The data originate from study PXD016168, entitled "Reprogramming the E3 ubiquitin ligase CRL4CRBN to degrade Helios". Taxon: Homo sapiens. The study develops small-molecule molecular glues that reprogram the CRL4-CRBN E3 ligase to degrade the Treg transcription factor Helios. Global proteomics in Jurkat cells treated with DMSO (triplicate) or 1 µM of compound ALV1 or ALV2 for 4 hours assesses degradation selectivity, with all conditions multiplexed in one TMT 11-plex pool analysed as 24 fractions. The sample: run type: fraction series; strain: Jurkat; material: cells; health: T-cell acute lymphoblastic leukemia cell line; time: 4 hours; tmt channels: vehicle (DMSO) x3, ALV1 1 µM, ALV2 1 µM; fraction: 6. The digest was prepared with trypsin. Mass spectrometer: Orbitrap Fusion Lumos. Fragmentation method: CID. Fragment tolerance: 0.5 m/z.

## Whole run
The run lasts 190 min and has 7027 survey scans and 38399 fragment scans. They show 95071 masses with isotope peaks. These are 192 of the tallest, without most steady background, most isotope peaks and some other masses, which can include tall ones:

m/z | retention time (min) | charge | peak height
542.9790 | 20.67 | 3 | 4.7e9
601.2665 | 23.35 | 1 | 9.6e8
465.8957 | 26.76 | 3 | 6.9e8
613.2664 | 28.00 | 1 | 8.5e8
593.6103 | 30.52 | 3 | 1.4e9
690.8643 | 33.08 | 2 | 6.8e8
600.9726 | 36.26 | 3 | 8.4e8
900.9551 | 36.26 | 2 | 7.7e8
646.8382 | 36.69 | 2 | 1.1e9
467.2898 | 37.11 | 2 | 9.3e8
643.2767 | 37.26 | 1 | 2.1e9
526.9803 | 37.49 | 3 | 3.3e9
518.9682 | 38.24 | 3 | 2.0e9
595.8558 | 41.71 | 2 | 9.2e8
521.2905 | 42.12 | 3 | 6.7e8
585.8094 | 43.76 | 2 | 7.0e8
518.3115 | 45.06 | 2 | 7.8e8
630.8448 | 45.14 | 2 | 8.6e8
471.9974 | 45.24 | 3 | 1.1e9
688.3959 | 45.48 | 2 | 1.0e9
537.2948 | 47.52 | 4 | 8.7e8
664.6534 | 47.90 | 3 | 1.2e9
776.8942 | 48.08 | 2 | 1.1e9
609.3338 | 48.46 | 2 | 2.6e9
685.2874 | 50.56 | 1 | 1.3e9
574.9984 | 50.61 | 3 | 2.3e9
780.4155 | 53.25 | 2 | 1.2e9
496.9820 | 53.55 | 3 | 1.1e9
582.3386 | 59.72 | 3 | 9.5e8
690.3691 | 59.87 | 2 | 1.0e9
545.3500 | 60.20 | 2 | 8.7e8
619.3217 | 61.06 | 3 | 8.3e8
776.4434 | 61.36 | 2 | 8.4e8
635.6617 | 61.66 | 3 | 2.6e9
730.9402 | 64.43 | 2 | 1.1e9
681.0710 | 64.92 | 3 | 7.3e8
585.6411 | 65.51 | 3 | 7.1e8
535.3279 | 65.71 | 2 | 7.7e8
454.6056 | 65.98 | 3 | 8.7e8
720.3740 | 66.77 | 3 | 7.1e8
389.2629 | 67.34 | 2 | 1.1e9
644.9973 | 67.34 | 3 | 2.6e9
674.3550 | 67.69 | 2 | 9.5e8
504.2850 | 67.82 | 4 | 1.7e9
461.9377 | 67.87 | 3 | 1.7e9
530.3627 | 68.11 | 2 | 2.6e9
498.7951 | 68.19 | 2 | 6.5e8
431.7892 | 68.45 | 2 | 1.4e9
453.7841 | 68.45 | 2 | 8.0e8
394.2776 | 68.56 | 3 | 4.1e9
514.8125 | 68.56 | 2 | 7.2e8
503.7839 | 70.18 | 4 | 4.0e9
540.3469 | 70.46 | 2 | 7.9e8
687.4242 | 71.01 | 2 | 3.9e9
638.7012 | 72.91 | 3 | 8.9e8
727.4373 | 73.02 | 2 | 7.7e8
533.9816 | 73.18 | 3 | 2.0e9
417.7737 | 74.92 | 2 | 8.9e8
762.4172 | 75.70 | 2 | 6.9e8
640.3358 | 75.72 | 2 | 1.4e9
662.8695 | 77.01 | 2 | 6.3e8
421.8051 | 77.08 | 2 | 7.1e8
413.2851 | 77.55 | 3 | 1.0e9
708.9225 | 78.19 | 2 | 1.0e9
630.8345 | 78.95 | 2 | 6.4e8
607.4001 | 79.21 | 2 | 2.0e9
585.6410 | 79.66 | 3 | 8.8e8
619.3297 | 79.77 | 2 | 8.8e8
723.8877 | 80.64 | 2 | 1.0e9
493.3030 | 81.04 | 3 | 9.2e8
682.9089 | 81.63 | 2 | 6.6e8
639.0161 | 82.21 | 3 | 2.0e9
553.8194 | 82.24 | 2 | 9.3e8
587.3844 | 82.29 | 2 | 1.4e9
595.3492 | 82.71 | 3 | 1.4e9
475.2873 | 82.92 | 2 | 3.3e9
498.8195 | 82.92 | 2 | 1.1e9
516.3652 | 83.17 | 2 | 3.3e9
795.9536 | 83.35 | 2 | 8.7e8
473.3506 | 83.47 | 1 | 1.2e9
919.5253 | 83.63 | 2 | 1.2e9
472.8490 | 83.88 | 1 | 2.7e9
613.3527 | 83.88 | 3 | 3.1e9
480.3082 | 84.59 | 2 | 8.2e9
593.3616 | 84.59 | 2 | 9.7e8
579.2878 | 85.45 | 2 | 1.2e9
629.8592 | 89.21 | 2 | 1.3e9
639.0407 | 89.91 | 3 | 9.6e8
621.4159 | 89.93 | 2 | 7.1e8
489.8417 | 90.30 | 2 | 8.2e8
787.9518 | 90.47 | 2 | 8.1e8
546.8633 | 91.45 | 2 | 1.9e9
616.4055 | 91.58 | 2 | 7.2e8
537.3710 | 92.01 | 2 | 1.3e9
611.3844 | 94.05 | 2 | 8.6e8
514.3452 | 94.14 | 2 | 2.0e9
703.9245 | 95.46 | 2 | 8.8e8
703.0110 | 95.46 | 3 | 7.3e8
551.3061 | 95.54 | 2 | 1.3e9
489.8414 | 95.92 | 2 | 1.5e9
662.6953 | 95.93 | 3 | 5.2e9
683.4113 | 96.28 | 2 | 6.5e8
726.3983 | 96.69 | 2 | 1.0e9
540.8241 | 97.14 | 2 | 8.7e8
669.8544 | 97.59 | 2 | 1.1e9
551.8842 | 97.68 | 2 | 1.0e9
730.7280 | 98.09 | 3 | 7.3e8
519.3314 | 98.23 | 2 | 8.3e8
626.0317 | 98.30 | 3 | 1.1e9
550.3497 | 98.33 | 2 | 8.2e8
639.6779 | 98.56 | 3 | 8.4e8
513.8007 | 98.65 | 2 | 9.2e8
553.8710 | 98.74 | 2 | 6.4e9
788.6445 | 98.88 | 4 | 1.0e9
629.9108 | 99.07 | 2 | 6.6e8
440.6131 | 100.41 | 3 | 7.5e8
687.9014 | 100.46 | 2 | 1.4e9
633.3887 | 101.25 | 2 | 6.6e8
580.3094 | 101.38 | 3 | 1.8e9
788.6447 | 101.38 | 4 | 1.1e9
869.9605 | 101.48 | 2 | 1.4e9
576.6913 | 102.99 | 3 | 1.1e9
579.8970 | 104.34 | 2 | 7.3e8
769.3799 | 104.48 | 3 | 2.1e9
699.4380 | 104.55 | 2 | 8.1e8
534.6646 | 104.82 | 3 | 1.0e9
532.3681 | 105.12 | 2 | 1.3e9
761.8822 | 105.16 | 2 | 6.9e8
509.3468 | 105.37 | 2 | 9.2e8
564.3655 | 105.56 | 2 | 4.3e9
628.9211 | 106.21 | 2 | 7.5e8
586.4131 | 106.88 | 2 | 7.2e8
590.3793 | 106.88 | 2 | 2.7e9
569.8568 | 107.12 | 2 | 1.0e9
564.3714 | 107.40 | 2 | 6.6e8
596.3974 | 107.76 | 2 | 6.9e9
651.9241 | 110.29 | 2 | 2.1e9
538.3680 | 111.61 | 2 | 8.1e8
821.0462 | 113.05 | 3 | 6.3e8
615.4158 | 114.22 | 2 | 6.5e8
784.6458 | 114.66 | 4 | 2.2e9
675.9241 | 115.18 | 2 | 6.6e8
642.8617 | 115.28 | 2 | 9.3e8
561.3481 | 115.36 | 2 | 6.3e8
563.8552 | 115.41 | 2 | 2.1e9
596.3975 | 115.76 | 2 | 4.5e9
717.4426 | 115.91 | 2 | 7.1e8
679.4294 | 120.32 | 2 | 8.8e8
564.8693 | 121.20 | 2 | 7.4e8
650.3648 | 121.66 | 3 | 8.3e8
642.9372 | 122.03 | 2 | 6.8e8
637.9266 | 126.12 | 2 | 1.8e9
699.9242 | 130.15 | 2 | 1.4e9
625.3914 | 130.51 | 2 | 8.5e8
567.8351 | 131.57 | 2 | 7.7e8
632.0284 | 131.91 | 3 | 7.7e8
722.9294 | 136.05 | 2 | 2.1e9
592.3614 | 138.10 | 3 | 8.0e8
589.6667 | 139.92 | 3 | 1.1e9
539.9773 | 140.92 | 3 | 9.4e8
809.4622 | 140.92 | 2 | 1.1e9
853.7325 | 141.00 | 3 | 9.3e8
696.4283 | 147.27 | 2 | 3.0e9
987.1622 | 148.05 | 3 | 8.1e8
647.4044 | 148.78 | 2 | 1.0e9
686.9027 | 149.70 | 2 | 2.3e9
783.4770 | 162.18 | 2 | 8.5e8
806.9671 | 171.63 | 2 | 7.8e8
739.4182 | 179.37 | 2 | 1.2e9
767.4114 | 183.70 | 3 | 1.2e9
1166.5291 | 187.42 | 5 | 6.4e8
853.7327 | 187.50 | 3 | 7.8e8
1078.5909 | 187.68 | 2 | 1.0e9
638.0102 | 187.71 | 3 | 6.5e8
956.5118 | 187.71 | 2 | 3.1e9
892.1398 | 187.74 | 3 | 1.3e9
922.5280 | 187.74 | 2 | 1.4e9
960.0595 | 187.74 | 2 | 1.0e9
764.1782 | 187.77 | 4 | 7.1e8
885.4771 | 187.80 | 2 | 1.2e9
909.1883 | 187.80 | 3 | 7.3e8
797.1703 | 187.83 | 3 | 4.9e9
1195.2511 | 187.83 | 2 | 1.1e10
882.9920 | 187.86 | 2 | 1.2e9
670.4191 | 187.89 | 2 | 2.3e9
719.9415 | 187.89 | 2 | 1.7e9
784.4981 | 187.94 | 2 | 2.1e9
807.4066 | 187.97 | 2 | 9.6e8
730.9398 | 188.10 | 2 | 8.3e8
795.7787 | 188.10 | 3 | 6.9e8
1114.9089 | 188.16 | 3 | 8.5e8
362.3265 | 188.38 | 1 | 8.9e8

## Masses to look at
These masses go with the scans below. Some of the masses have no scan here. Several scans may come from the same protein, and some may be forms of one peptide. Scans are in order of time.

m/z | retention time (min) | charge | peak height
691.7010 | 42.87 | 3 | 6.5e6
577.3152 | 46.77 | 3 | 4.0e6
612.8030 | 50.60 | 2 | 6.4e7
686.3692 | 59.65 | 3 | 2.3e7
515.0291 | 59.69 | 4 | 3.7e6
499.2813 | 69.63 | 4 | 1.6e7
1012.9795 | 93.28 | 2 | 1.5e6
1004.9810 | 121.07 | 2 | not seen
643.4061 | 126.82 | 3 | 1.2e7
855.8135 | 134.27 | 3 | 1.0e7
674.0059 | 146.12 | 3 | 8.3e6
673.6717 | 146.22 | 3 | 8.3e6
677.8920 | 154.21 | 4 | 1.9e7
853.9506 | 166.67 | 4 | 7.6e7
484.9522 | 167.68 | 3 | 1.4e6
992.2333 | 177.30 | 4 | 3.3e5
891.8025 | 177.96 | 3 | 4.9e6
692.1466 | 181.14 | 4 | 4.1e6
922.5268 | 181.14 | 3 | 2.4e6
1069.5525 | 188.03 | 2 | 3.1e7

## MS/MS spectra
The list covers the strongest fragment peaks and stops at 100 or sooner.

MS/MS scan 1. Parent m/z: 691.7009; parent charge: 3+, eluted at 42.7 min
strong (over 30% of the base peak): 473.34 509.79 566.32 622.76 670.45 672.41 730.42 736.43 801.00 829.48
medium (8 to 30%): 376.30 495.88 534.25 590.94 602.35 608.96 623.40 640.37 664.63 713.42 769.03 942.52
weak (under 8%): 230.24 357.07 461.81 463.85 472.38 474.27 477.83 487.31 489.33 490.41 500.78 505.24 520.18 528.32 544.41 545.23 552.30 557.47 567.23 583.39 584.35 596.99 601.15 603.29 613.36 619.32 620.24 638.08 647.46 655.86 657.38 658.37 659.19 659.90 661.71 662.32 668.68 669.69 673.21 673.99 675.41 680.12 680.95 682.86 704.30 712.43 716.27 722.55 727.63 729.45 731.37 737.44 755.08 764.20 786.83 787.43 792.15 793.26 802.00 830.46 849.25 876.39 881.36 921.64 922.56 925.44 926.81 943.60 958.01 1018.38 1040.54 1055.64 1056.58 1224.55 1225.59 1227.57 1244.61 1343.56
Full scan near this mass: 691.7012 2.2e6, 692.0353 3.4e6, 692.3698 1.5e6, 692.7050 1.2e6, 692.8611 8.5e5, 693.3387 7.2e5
Best hit: (+229.16)-M(+15.99)NEC(+57.02)THLIVQEPK(+229.16)
Conf.: 99%
Annotation: {"b11 2+": 801.00, "y2": 473.34, "b7 2+": 566.32, "b8 2+": 622.76, "b9 2+": 672.41, "y5": 829.48, "b6 2+": 509.79, "y4": 730.42, "b10 2+": 736.43, "y6": 942.52, "y3": 602.35, "y4-NH3": 713.42, "y1": 376.30, "y5 13C": 830.46, "y3-H2O": 584.35, "y6 13C": 943.60, "y4-H2O": 712.43, "y7": 1055.64, "b5": 881.36, "y4 13C": 731.37, "b3": 620.24, "b6": 1018.38, "y3 13C": 603.29, "y7 13C": 1056.58, "b8": 1244.61}

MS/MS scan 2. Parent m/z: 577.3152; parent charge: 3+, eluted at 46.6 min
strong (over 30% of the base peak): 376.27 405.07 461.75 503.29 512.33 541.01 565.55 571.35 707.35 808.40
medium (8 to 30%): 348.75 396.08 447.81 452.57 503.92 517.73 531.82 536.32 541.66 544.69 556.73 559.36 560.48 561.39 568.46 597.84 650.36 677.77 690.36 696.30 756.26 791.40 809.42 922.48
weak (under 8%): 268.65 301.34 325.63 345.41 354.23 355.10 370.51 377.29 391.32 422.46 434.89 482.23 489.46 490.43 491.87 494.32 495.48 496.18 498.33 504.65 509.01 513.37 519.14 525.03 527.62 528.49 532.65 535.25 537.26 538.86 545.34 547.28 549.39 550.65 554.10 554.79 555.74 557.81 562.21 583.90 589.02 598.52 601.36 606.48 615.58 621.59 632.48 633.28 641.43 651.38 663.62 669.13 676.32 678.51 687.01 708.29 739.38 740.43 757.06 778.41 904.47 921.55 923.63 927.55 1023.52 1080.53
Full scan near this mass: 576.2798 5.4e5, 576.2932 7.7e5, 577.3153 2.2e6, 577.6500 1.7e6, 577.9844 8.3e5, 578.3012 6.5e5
Best hit: (+229.16)-DHVDLLTGNC(+57.02)K(+229.16)
Conf.: 99%
Annotation: {"b5 2+ or y5 2+": 405.07, "b6 2+ or y6 2+": 461.75, "b7-H2O 2+": 503.29, "b7 2+": 512.33, "y4": 707.35, "precursor-H2O 3+": 571.35, "y5": 808.40, "b8 2+": 541.01, "y1": 376.27, "b8-H2O 2+": 531.82, "b10 2+": 677.77, "y2": 536.32, "b9 2+": 597.84, "y3": 650.36, "b6": 922.48, "b4 2+": 348.75, "b5-H2O or y5-NH3": 791.40, "y4-NH3": 690.36, "b4": 696.30, "y7 2+": 517.73, "y4 13C": 708.29, "b2": 482.23, "y3 13C": 651.38, "y1 13C": 377.29, "b6 13C": 923.63, "b8": 1080.53, "y2 13C": 537.26, "y6": 921.55, "b7": 1023.52}

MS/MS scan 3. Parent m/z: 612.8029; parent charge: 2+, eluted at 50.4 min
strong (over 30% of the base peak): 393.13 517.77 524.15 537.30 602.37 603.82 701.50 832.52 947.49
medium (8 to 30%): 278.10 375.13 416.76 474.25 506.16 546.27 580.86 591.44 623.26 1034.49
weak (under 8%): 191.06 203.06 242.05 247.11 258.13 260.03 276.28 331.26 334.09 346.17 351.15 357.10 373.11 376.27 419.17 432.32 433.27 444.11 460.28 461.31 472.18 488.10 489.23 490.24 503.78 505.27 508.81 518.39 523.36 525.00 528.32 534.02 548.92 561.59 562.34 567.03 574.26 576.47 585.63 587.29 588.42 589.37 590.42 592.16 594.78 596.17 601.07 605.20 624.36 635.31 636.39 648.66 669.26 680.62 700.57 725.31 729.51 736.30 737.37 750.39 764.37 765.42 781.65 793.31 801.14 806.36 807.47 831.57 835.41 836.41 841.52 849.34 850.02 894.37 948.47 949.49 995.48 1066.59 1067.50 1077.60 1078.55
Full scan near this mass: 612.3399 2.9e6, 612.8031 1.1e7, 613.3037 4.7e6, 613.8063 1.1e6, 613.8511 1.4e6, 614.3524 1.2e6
Best hit: (+229.16)-TTGIVMDSGD
Conf.: 99%
Annotation: {"b5": 701.50, "b6": 832.52, "precursor-H2O 2+": 603.82, "y5": 524.15, "b4": 602.37, "b7": 947.49, "y4": 393.13, "y6": 623.26, "y5-H2O": 506.16, "y3": 278.10, "b8": 1034.49, "y4-H2O": 375.13, "y6-H2O": 605.20, "b7 13C": 948.47, "y2": 191.06, "b1": 331.26, "y9": 894.37, "y5 13C": 525.00, "y4-H2O 13C": 376.27, "y8": 793.31, "y3-H2O": 260.03, "b2": 432.32, "y6 13C": 624.36}

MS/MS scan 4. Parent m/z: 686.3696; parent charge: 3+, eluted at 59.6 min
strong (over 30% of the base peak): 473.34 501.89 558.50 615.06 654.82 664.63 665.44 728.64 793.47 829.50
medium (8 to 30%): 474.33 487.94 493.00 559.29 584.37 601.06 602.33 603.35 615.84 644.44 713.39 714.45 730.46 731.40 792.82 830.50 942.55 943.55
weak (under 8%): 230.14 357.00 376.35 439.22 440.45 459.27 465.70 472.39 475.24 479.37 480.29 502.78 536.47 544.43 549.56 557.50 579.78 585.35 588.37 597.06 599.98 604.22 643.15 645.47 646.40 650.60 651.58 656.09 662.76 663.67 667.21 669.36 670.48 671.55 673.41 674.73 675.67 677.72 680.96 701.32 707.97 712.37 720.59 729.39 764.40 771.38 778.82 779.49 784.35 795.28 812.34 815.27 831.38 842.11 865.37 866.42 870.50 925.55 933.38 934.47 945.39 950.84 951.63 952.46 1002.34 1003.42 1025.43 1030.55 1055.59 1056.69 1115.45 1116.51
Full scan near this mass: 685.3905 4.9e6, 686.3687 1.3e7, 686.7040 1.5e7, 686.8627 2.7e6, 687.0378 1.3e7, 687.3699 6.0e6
Compared with scan 1, the neutral mass is about 15.99 Da lighter. The peaks in common include that scan's y1, y2, y3, y4, y5, y6 and y7. Shifted by that mass, divided by the ion's charge: that scan's b5 to 865.37, b6 to 1002.34, b6 2+ to 501.89, b7 2+ to 558.50, b8 2+ to 615.06.
Best hit: (+229.16)-MNEC(+57.02)THLIVQEPK(+229.16)
Conf.: 99%
Annotation: {"b8 2+": 615.06, "b7 2+": 558.50, "y2": 473.34, "b9 2+": 664.63, "b6 2+": 501.89, "b10 2+": 728.64, "y5": 829.50, "y2 13C": 474.33, "y4": 730.46, "y5 13C": 830.50, "b11 2+": 792.82, "y3": 602.33, "y4 13C": 731.40, "y6": 942.55, "y4-NH3": 713.39, "y3-H2O": 584.37, "b6-H2O 2+": 493.00, "y1": 376.35, "b5": 865.37, "b6": 1002.34, "y4-H2O": 712.37, "b5 13C": 866.42, "y8 2+": 597.06, "b6 13C": 1003.42, "y6-NH3": 925.55, "y7": 1055.59}

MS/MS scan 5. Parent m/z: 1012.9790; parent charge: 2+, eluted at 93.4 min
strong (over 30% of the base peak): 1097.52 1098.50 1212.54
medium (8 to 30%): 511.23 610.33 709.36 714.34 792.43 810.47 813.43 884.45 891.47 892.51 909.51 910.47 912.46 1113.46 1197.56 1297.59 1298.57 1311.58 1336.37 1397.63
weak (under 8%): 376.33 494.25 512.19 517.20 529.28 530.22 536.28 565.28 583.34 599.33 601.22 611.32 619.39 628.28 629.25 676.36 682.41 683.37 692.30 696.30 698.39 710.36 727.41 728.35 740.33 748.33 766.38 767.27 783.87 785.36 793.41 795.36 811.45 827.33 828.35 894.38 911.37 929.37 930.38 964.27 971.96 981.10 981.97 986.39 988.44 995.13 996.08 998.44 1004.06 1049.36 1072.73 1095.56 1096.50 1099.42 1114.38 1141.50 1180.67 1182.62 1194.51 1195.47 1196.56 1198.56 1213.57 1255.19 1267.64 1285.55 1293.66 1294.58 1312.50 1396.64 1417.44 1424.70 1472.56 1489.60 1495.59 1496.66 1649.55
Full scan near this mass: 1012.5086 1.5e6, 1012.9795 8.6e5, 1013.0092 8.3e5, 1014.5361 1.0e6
Best hit: DDDIAALVVDNGSGM(+15.99)C(+57.02)K(+229.16)
Conf.: 99%
Annotation: {"y9": 1212.54, "y8": 1113.46, "b8": 813.43, "y10": 1311.58, "y6": 884.45, "b9": 912.46, "b7": 714.34, "y4": 740.33, "y11": 1424.70, "y7": 998.44, "b6": 601.22, "y2": 536.28, "y5": 827.33, "y9-NH3": 1195.47, "b12": 1198.56, "b15": 1489.60, "b8-H2O": 795.36, "b11": 1141.50, "y10-NH3": 1294.58, "y13 2+": 783.87, "y8-NH3": 1096.50, "b6-H2O": 583.34, "y9-H2O": 1194.51, "y1": 376.33, "y8 13C": 1114.38, "b5": 530.22, "b7-H2O": 696.30, "precursor-H2O 2+": 1004.06, "b13": 1285.55, "y5 13C": 828.35, "b16": 1649.55, "y9 13C": 1213.57, "y10 13C": 1312.50}

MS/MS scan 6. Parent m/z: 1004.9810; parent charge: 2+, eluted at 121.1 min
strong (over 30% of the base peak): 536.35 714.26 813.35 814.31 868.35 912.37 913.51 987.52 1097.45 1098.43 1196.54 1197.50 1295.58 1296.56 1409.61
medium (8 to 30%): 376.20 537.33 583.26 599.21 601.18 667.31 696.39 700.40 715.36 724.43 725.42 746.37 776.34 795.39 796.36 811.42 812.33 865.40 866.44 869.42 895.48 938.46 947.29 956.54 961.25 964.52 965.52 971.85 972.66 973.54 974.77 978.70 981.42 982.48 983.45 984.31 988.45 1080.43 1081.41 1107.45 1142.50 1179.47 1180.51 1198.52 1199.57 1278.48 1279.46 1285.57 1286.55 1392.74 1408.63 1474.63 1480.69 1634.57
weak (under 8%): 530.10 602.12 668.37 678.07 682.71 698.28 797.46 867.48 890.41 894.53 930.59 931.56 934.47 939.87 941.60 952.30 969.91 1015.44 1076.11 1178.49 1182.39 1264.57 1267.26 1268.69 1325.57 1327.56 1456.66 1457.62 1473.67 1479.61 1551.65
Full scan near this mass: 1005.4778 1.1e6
Compared with scan 5, this peptide measures about 16.00 Da lighter. Recurring here: scan 5's b5, b6, b7, b8, b9, b13, y1 and y2. Moved by the same mass: that scan's b15 to 1473.67, y4 to 724.43, y5 to 811.42, y6 to 868.35, y7 to 982.48.
Best hit: DDDIAALVVDNGSGMC(+57.02)K(+229.16)
Conf.: 99%
Annotation: {"y8": 1097.45, "y9": 1196.54, "y8 13C": 1098.43, "b8": 813.35, "y10": 1295.58, "y6": 868.35, "b7": 714.26, "y2": 536.35, "b9": 912.37, "y7": 982.48, "y4": 724.43, "y5": 811.42, "y6 13C": 869.42, "y1": 376.20, "y8-NH3": 1080.43, "y9-NH3": 1179.47, "y3": 667.31, "y2 13C": 537.33, "b6": 601.18, "y8-NH3 13C": 1081.41, "y5 13C": 812.33, "b6-H2O": 583.26, "b8-H2O": 795.39, "y11": 1408.63, "b13": 1285.57, "b9-H2O": 894.53, "b15-NH3 13C": 1457.62, "b14-NH3": 1325.57, "y9-H2O": 1178.49, "b15-NH3": 1456.66, "b15": 1473.67, "b6 13C": 602.12, "b5": 530.10, "y3 13C": 668.37, "y12": 1479.61}

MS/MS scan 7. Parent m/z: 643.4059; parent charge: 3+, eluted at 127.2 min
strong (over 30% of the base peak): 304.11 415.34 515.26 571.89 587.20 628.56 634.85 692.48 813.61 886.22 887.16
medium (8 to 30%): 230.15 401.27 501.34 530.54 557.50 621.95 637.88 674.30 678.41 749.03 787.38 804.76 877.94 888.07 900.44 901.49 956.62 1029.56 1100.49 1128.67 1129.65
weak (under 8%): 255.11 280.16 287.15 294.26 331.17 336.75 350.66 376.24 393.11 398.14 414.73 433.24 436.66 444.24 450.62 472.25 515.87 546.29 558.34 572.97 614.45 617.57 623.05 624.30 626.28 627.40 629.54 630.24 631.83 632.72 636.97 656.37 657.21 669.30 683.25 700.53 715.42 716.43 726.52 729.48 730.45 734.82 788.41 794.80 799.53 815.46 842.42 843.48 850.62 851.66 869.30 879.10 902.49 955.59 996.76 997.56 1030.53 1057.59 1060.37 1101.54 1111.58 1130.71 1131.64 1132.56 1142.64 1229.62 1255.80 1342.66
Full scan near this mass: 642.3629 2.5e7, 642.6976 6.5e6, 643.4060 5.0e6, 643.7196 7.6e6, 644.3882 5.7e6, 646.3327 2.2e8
Best hit: (+229.16)-TLQ(+0.98)VLIK(+229.16)QEIQR
Conf.: 75%
Alternative assignments: (+229.16)-TLQVLIK(+229.16)Q(+0.98)EIQR (10%); (+229.16)-TLQVLIK(+229.16)QEIQ(+0.98)R (5%)
The peaks do not settle the modification site.
Annotation (best match): {"b8 2+": 692.48, "b10 2+": 813.61, "b7 2+": 628.56, "b11 2+": 877.94, "b10-H2O 2+": 804.76, "y9 2+": 678.41, "b7": 1255.80, "y6 2+": 515.87, "b2": 444.24, "b1": 331.17, "y11 2+": 799.53}

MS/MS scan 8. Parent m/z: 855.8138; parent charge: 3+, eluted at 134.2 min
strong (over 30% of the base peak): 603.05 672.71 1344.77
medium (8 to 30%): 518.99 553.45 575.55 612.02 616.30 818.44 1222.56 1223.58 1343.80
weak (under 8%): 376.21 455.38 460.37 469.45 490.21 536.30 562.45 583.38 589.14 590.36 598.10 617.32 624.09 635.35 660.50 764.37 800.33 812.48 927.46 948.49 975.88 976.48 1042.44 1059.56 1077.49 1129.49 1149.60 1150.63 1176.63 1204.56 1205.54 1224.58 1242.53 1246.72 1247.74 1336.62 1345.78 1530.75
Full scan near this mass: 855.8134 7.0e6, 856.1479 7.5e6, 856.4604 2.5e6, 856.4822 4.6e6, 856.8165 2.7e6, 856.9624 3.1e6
Best hit: (+229.16)-SPSDPSHVSVPPPPLLLPAATTR
Conf.: 99%
Annotation: {"y13 2+": 672.71, "b10-H2O 2+": 603.05, "b10": 1222.56, "b10 13C": 1223.58, "y13": 1343.80, "b9-H2O 2+": 553.45, "y6 or b4": 616.30, "b8 2+": 518.99, "b10 2+": 612.02, "y11 2+": 575.55, "b9 2+": 562.45, "b11 2+": 660.50, "y12 2+": 624.09, "b10-H2O": 1204.56, "b10-H2O 13C": 1205.54, "y12": 1246.72, "b6": 800.33}

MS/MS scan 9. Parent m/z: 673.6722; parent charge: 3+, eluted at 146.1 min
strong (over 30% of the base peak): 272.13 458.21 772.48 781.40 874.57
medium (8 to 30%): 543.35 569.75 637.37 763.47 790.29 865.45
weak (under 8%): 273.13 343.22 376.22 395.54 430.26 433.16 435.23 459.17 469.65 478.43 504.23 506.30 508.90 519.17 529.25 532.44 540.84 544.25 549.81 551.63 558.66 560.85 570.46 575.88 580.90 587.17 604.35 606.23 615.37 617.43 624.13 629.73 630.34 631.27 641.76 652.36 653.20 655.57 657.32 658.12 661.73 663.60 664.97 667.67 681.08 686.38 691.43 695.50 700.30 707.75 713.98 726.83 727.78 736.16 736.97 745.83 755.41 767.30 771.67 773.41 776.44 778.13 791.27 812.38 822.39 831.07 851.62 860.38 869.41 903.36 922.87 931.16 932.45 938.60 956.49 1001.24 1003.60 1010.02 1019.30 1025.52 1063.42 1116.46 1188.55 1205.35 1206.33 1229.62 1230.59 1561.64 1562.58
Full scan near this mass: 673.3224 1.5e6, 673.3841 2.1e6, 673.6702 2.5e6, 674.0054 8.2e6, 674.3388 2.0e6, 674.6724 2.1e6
Best hit: (+229.16)-ISLPDGGSC(+57.02)LC(+57.02)TAWPR
Conf.: 99%
Annotation: {"b13-H2O 2+": 772.48, "b14 2+": 874.57, "y3": 458.21, "b13 2+": 781.40, "y2": 272.13, "b3": 543.35, "b14-H2O 2+": 865.45, "y6": 790.29, "b10 2+": 615.37, "y5": 630.34, "y3 13C": 459.17, "b9-H2O 2+": 549.81, "b11 2+": 695.50, "y4": 529.25, "y7": 903.36, "b12 2+": 745.83, "y8 2+": 532.44, "b1": 343.22, "b13": 1561.64, "b7": 869.41, "b15 2+": 922.87, "b5": 755.41, "y8": 1063.42, "y9 2+": 575.88, "b9": 1116.46, "b3 13C": 544.25, "b10-H2O 2+": 606.23, "b8": 956.49, "y6 13C": 791.27, "y5 13C": 631.27, "b11-H2O 2+": 686.38, "b13 13C": 1562.58, "b10": 1229.62, "b10 13C": 1230.59}

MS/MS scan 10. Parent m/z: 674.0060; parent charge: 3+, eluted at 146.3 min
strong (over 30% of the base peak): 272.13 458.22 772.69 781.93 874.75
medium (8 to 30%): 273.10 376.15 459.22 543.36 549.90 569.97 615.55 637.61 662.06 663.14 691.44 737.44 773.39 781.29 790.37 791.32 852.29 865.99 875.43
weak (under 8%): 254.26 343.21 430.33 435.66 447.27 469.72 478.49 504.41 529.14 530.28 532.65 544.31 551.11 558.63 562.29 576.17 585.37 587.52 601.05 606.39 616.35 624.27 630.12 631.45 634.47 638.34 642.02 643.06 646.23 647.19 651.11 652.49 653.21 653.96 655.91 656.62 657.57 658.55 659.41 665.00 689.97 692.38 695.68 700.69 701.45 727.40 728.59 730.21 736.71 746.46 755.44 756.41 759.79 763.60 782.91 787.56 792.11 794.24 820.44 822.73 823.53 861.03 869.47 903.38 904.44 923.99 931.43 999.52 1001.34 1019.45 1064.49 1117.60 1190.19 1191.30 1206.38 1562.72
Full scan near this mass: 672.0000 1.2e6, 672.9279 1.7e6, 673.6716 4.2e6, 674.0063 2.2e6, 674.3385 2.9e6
Best hit: (+229.16)-ISLPDGGSC(+57.02)LC(+57.02)TAWPR selected as M+1
Conf.: 99%
Annotation: {"b13-H2O 2+": 772.69, "b14 2+": 874.75, "y3": 458.22, "y2": 272.13, "y6-NH3": 773.39, "y3 13C": 459.22, "b3": 543.36, "b10 2+": 615.55, "b13 2+": 781.29, "b9-H2O 2+": 549.90, "y6": 790.37, "y7": 903.38, "b3 13C": 544.31, "b7": 869.47, "y4": 529.14, "y7 13C": 904.44, "b5": 755.44, "b1": 343.21, "b2": 430.33}

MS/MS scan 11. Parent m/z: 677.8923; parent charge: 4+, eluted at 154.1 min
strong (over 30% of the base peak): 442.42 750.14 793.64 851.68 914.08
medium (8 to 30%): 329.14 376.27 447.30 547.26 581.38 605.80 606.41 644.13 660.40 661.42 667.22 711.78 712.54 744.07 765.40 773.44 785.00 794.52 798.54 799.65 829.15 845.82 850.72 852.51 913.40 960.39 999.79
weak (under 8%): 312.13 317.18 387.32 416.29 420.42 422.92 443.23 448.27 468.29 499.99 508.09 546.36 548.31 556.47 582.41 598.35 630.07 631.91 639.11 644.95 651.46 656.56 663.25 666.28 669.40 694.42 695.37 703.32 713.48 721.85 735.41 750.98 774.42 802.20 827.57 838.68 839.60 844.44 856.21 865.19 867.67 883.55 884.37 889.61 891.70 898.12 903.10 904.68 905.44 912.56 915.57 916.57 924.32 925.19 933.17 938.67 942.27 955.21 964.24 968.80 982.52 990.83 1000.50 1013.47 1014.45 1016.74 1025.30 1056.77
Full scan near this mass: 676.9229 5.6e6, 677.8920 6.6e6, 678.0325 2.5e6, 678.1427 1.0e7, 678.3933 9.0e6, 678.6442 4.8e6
Best hit: (+229.16)-SVMIIAATNRPDVLDTALLRPGR
Conf.: 99%
Annotation: {"y8 2+": 442.42, "b12 2+": 750.14, "b15 2+": 913.40, "b4": 660.40, "b22 3+": 845.82, "y11 2+": 605.80, "b10 2+": 644.13, "b3": 547.26, "y21 3+ or y7-NH3": 765.40, "b13 2+": 799.65, "y3": 329.14, "b4 13C": 661.42, "b17 2+": 999.79, "b5": 773.44, "y5-NH3": 581.38, "b7": 915.57, "b5 13C": 774.42, "y5-NH3 13C": 582.41, "b3 13C": 548.31, "b6": 844.44, "y5": 598.35, "b2": 416.29, "b7 13C": 916.57, "y8": 883.55, "b1": 317.18}

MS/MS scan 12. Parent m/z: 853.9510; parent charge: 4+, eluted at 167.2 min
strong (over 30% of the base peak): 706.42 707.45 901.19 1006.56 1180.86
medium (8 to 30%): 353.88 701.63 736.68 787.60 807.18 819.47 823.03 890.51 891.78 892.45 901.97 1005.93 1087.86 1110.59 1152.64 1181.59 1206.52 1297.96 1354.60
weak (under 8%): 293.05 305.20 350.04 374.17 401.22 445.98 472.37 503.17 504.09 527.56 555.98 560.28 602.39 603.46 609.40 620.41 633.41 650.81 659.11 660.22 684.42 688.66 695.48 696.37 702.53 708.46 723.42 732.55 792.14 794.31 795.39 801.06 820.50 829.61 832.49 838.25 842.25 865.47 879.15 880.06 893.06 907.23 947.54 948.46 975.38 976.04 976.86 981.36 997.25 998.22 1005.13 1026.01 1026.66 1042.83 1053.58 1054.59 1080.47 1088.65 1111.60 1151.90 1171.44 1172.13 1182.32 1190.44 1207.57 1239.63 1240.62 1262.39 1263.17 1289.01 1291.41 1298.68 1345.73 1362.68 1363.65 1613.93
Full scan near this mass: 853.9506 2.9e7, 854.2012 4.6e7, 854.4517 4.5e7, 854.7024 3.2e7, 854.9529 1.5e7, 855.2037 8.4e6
Against scan 3, the neutral mass is about 2188.18 Da heavier. Shared peaks include that scan's b4, b6 and b7.
Best hit: (+229.16)-TTGIVMDSGDGVTHTVPIYEGYALPHAILR
Conf.: 99%
Annotation: {"y6": 706.42, "b16 2+": 901.19, "b21 2+": 1180.86, "y6 13C": 707.45, "b16-H2O 2+": 891.78, "b23 2+": 1297.96, "y7": 819.47, "b24 2+": 1354.60, "y14 2+": 807.18, "b18 2+": 1005.93, "y8": 890.51, "b19 2+": 1087.86, "y20 3+": 736.68, "y22-NH3 2+ or y22-H2O 2+": 1181.59, "y10": 1110.59, "y6 2+": 353.88, "b10": 1206.52, "y23 3+": 823.03, "y7 13C": 820.50, "y10 13C": 1111.60, "b4": 602.39, "b7": 947.54, "y9": 1053.58, "y5": 609.40, "y9 13C": 1054.59, "b10 13C": 1207.57, "y4": 472.37, "b6": 832.49, "b7 13C": 948.46, "b12": 1362.68, "y18 2+": 1026.01, "y11": 1239.63, "y5 2+": 305.20, "y11 13C": 1240.62, "b4 13C": 603.46, "b12 13C": 1363.65, "y3": 401.22}

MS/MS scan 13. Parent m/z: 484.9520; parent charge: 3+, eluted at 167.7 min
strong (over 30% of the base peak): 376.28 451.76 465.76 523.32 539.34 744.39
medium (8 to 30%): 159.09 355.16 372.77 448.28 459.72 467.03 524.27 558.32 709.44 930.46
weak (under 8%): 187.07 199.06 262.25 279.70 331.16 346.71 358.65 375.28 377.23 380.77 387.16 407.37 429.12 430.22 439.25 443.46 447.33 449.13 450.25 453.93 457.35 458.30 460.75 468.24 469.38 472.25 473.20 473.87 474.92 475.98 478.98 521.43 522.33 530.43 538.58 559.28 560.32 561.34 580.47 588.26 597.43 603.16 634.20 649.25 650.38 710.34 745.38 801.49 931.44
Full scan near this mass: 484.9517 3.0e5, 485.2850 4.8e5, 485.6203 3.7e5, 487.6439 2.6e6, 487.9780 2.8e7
Best hit: (+229.16)-TVQWWFK(+229.16)
Conf.: 99%
Annotation: {"b5 2+": 465.76, "y2": 523.32, "b4": 744.39, "y1": 376.28, "b6 2+": 539.34, "y3 2+": 355.16, "b3": 558.32, "b4 2+": 372.77, "imm(W)": 159.09, "y4 2+": 448.28, "y2 13C": 524.27, "y3": 709.44, "b5": 930.46, "b4 13C": 745.38, "y2 2+": 262.25, "y1 13C": 377.23, "b1": 331.16, "y3 13C": 710.34, "b3 13C": 559.28, "precursor-H2O 3+": 478.98, "b5 13C": 931.44}

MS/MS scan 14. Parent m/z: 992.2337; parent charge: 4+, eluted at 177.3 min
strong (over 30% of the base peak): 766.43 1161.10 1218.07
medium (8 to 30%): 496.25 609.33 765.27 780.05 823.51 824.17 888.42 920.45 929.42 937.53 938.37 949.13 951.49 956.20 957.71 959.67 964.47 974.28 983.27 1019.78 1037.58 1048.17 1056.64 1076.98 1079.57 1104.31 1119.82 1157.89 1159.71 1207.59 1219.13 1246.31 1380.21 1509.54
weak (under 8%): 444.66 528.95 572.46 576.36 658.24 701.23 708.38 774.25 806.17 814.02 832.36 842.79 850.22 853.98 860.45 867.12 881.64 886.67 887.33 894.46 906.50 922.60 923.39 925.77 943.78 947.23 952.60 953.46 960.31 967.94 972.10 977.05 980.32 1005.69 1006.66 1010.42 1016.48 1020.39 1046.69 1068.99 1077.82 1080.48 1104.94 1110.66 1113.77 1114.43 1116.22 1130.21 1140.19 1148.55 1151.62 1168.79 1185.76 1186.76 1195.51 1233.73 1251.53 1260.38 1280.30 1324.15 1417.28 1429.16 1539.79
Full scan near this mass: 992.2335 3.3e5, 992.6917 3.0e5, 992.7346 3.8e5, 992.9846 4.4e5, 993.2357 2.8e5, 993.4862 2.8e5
Best hit: (+229.16)-LETMQTAESESAM(+15.99)ESHSLLNPNLQQGEGVLSSFR
Conf.: 50%
Alternative assignments: (+229.16)-LETM(+15.99)QTAESESAMESHSLLNPNLQQGEGVLSSFR (35%)
The peaks do not settle the modification site.
Annotation (best match): {"b20 2+": 1218.07, "b19 2+": 1161.10, "y14 2+": 766.43, "y15 2+": 823.51, "y9": 951.49, "b17 2+": 1048.17, "y5": 609.33, "b18 2+": 1104.31, "b23 2+": 1380.21, "y7": 765.27, "y11": 1207.59, "y10": 1079.57, "y4": 496.25, "y8": 894.46, "y10 13C": 1080.48, "y26 2+": 1417.28, "y9 13C": 952.60, "b5": 832.36, "y6": 708.38}

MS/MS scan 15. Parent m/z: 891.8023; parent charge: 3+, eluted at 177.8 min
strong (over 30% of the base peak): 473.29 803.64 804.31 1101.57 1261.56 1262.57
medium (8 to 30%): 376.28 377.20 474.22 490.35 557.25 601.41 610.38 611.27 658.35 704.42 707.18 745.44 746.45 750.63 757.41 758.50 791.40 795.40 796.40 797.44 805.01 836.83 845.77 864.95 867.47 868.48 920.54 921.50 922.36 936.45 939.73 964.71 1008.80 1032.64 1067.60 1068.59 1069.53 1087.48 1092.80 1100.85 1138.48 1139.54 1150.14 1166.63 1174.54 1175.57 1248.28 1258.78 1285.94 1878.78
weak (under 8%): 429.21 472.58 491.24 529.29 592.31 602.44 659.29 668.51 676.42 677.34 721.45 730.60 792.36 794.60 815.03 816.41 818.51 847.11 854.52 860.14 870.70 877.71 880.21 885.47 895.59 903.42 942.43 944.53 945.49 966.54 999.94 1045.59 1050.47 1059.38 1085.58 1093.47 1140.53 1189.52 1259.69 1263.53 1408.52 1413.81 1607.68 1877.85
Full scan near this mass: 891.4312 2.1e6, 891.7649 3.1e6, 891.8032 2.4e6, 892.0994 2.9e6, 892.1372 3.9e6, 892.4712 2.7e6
Best hit: (+229.16)-LWEVQC(+57.02)ESPTFTVAWHPK(+229.16)
Conf.: 99%
Annotation: {"y2": 473.29, "b11 2+": 803.64, "b8": 1261.56, "y2 13C": 474.22, "y7": 1067.60, "y5": 867.47, "y4": 796.40, "b7": 1174.54, "y3": 610.38, "y1": 376.28, "b7 13C": 1175.57, "b4": 757.41, "b3 or y9 2+": 658.35, "b14 2+": 939.73, "y4 13C": 797.44, "y10 2+": 707.18, "b16 2+": 1100.85, "y11 2+": 750.63, "y3 13C": 611.27, "b15 2+": 1032.64, "y15 2+": 1008.80, "b5": 885.47, "b12 2+": 854.52, "y3-H2O": 592.31, "b6": 1045.59, "y12 2+": 815.03, "y6": 966.54, "b10-H2O 2+": 721.45, "b2": 529.29, "b14": 1877.85, "y7-NH3": 1050.47}

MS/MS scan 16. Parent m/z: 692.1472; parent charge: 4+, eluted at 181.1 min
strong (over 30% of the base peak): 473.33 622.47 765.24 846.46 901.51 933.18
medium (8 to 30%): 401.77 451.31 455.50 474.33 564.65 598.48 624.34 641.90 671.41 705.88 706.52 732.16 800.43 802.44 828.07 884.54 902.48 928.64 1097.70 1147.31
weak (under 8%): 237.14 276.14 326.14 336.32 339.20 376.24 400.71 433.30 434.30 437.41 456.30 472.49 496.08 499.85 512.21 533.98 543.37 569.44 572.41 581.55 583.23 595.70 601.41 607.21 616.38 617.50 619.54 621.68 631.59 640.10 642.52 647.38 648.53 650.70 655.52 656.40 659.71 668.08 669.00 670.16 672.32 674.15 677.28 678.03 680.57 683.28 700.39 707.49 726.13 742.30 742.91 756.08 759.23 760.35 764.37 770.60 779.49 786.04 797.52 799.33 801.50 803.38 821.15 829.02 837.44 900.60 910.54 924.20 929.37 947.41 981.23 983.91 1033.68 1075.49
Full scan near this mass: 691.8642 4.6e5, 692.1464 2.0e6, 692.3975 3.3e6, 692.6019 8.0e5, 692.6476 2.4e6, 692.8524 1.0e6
Best hit: (+229.16)-SLLQMVPLDEGASERPLQVPK(+229.16)
Conf.: 99%
Annotation: {"y15 2+": 933.18, "y15 3+": 622.47, "y2": 473.33, "b6": 901.51, "b15 2+": 928.64, "b6 2+": 451.31, "b4": 671.41, "b5": 802.44, "y8 2+": 598.48, "y9 2+": 641.90, "b6 13C": 902.48, "y2 13C": 474.33, "y11 2+": 705.88, "b19 2+": 1147.31, "y13 2+": 828.07, "b5 2+": 401.77, "b18 2+": 1097.70, "y14 2+ or b6-NH3": 884.54, "y12 2+": 770.60, "y6": 910.54, "y3": 572.41, "b5 13C": 803.38, "y1": 376.24, "b4 13C": 672.32, "b17 2+": 1033.68, "y4": 700.39}

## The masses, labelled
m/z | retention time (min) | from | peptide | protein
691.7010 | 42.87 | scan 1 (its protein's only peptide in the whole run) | (+229.16)-M(+15.99)NEC(+57.02)THLIVQEPK(+229.16) | TOPBP1 (rests on one peptide)
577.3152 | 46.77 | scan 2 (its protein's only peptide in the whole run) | (+229.16)-DHVDLLTGNC(+57.02)K(+229.16) | ZBTB39 (rests on one peptide)
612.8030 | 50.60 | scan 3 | (+229.16)-TTGIVMDSGD | ACTB (or a close relative)
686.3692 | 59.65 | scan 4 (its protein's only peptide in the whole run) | (+229.16)-MNEC(+57.02)THLIVQEPK(+229.16) | TOPBP1 (rests on one peptide)
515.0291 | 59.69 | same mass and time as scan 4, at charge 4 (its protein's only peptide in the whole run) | (+229.16)-MNEC(+57.02)THLIVQEPK(+229.16) | TOPBP1 (rests on one peptide)
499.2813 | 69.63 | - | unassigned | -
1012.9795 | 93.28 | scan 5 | DDDIAALVVDNGSGM(+15.99)C(+57.02)K(+229.16) | ACTB
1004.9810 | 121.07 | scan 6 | DDDIAALVVDNGSGMC(+57.02)K(+229.16) | ACTB
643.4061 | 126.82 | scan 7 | (+229.16)-TLQ(+0.98)VLIK(+229.16)QEIQR (site uncertain) | NUP54
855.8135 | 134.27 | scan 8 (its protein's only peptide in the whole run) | (+229.16)-SPSDPSHVSVPPPPLLLPAATTR | PHC3 (rests on one peptide)
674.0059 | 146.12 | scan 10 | (+229.16)-ISLPDGGSC(+57.02)LC(+57.02)TAWPR selected as M+1 | AFG2B
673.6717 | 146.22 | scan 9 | (+229.16)-ISLPDGGSC(+57.02)LC(+57.02)TAWPR | AFG2B
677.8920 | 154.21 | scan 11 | (+229.16)-SVMIIAATNRPDVLDTALLRPGR | AFG2B
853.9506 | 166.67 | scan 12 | (+229.16)-TTGIVMDSGDGVTHTVPIYEGYALPHAILR | ACTB (or a close relative)
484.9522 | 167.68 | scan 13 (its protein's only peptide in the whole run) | (+229.16)-TVQWWFK(+229.16) | SETMAR (rests on one peptide)
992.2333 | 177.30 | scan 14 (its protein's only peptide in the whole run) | (+229.16)-LETMQTAESESAM(+15.99)ESHSLLNPNLQQGEGVLSSFR (site uncertain) | ANKRD46 (rests on one peptide)
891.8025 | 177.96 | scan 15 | (+229.16)-LWEVQC(+57.02)ESPTFTVAWHPK(+229.16) | THOC3
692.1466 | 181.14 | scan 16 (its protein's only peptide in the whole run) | (+229.16)-SLLQMVPLDEGASERPLQVPK(+229.16) | OCRL (rests on one peptide)
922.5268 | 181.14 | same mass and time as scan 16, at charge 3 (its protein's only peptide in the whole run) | (+229.16)-SLLQMVPLDEGASERPLQVPK(+229.16) | OCRL (rests on one peptide)
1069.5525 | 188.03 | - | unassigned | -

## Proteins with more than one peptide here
- Scans 3, 5, 6 and 12: 3 peptides of Actin, cytoplasmic 1 (ACTB, P60709). These scans cover residues 2-18 and 148-177 of its 375 residues. 2 of the peptides could also come from a close relative.
- Scans 9, 10 and 11: 2 peptides of ATPase family gene 2 protein homolog B (AFG2B, Q9BVQ7). These scans cover residues 49-64 and 621-643 of its 753 residues.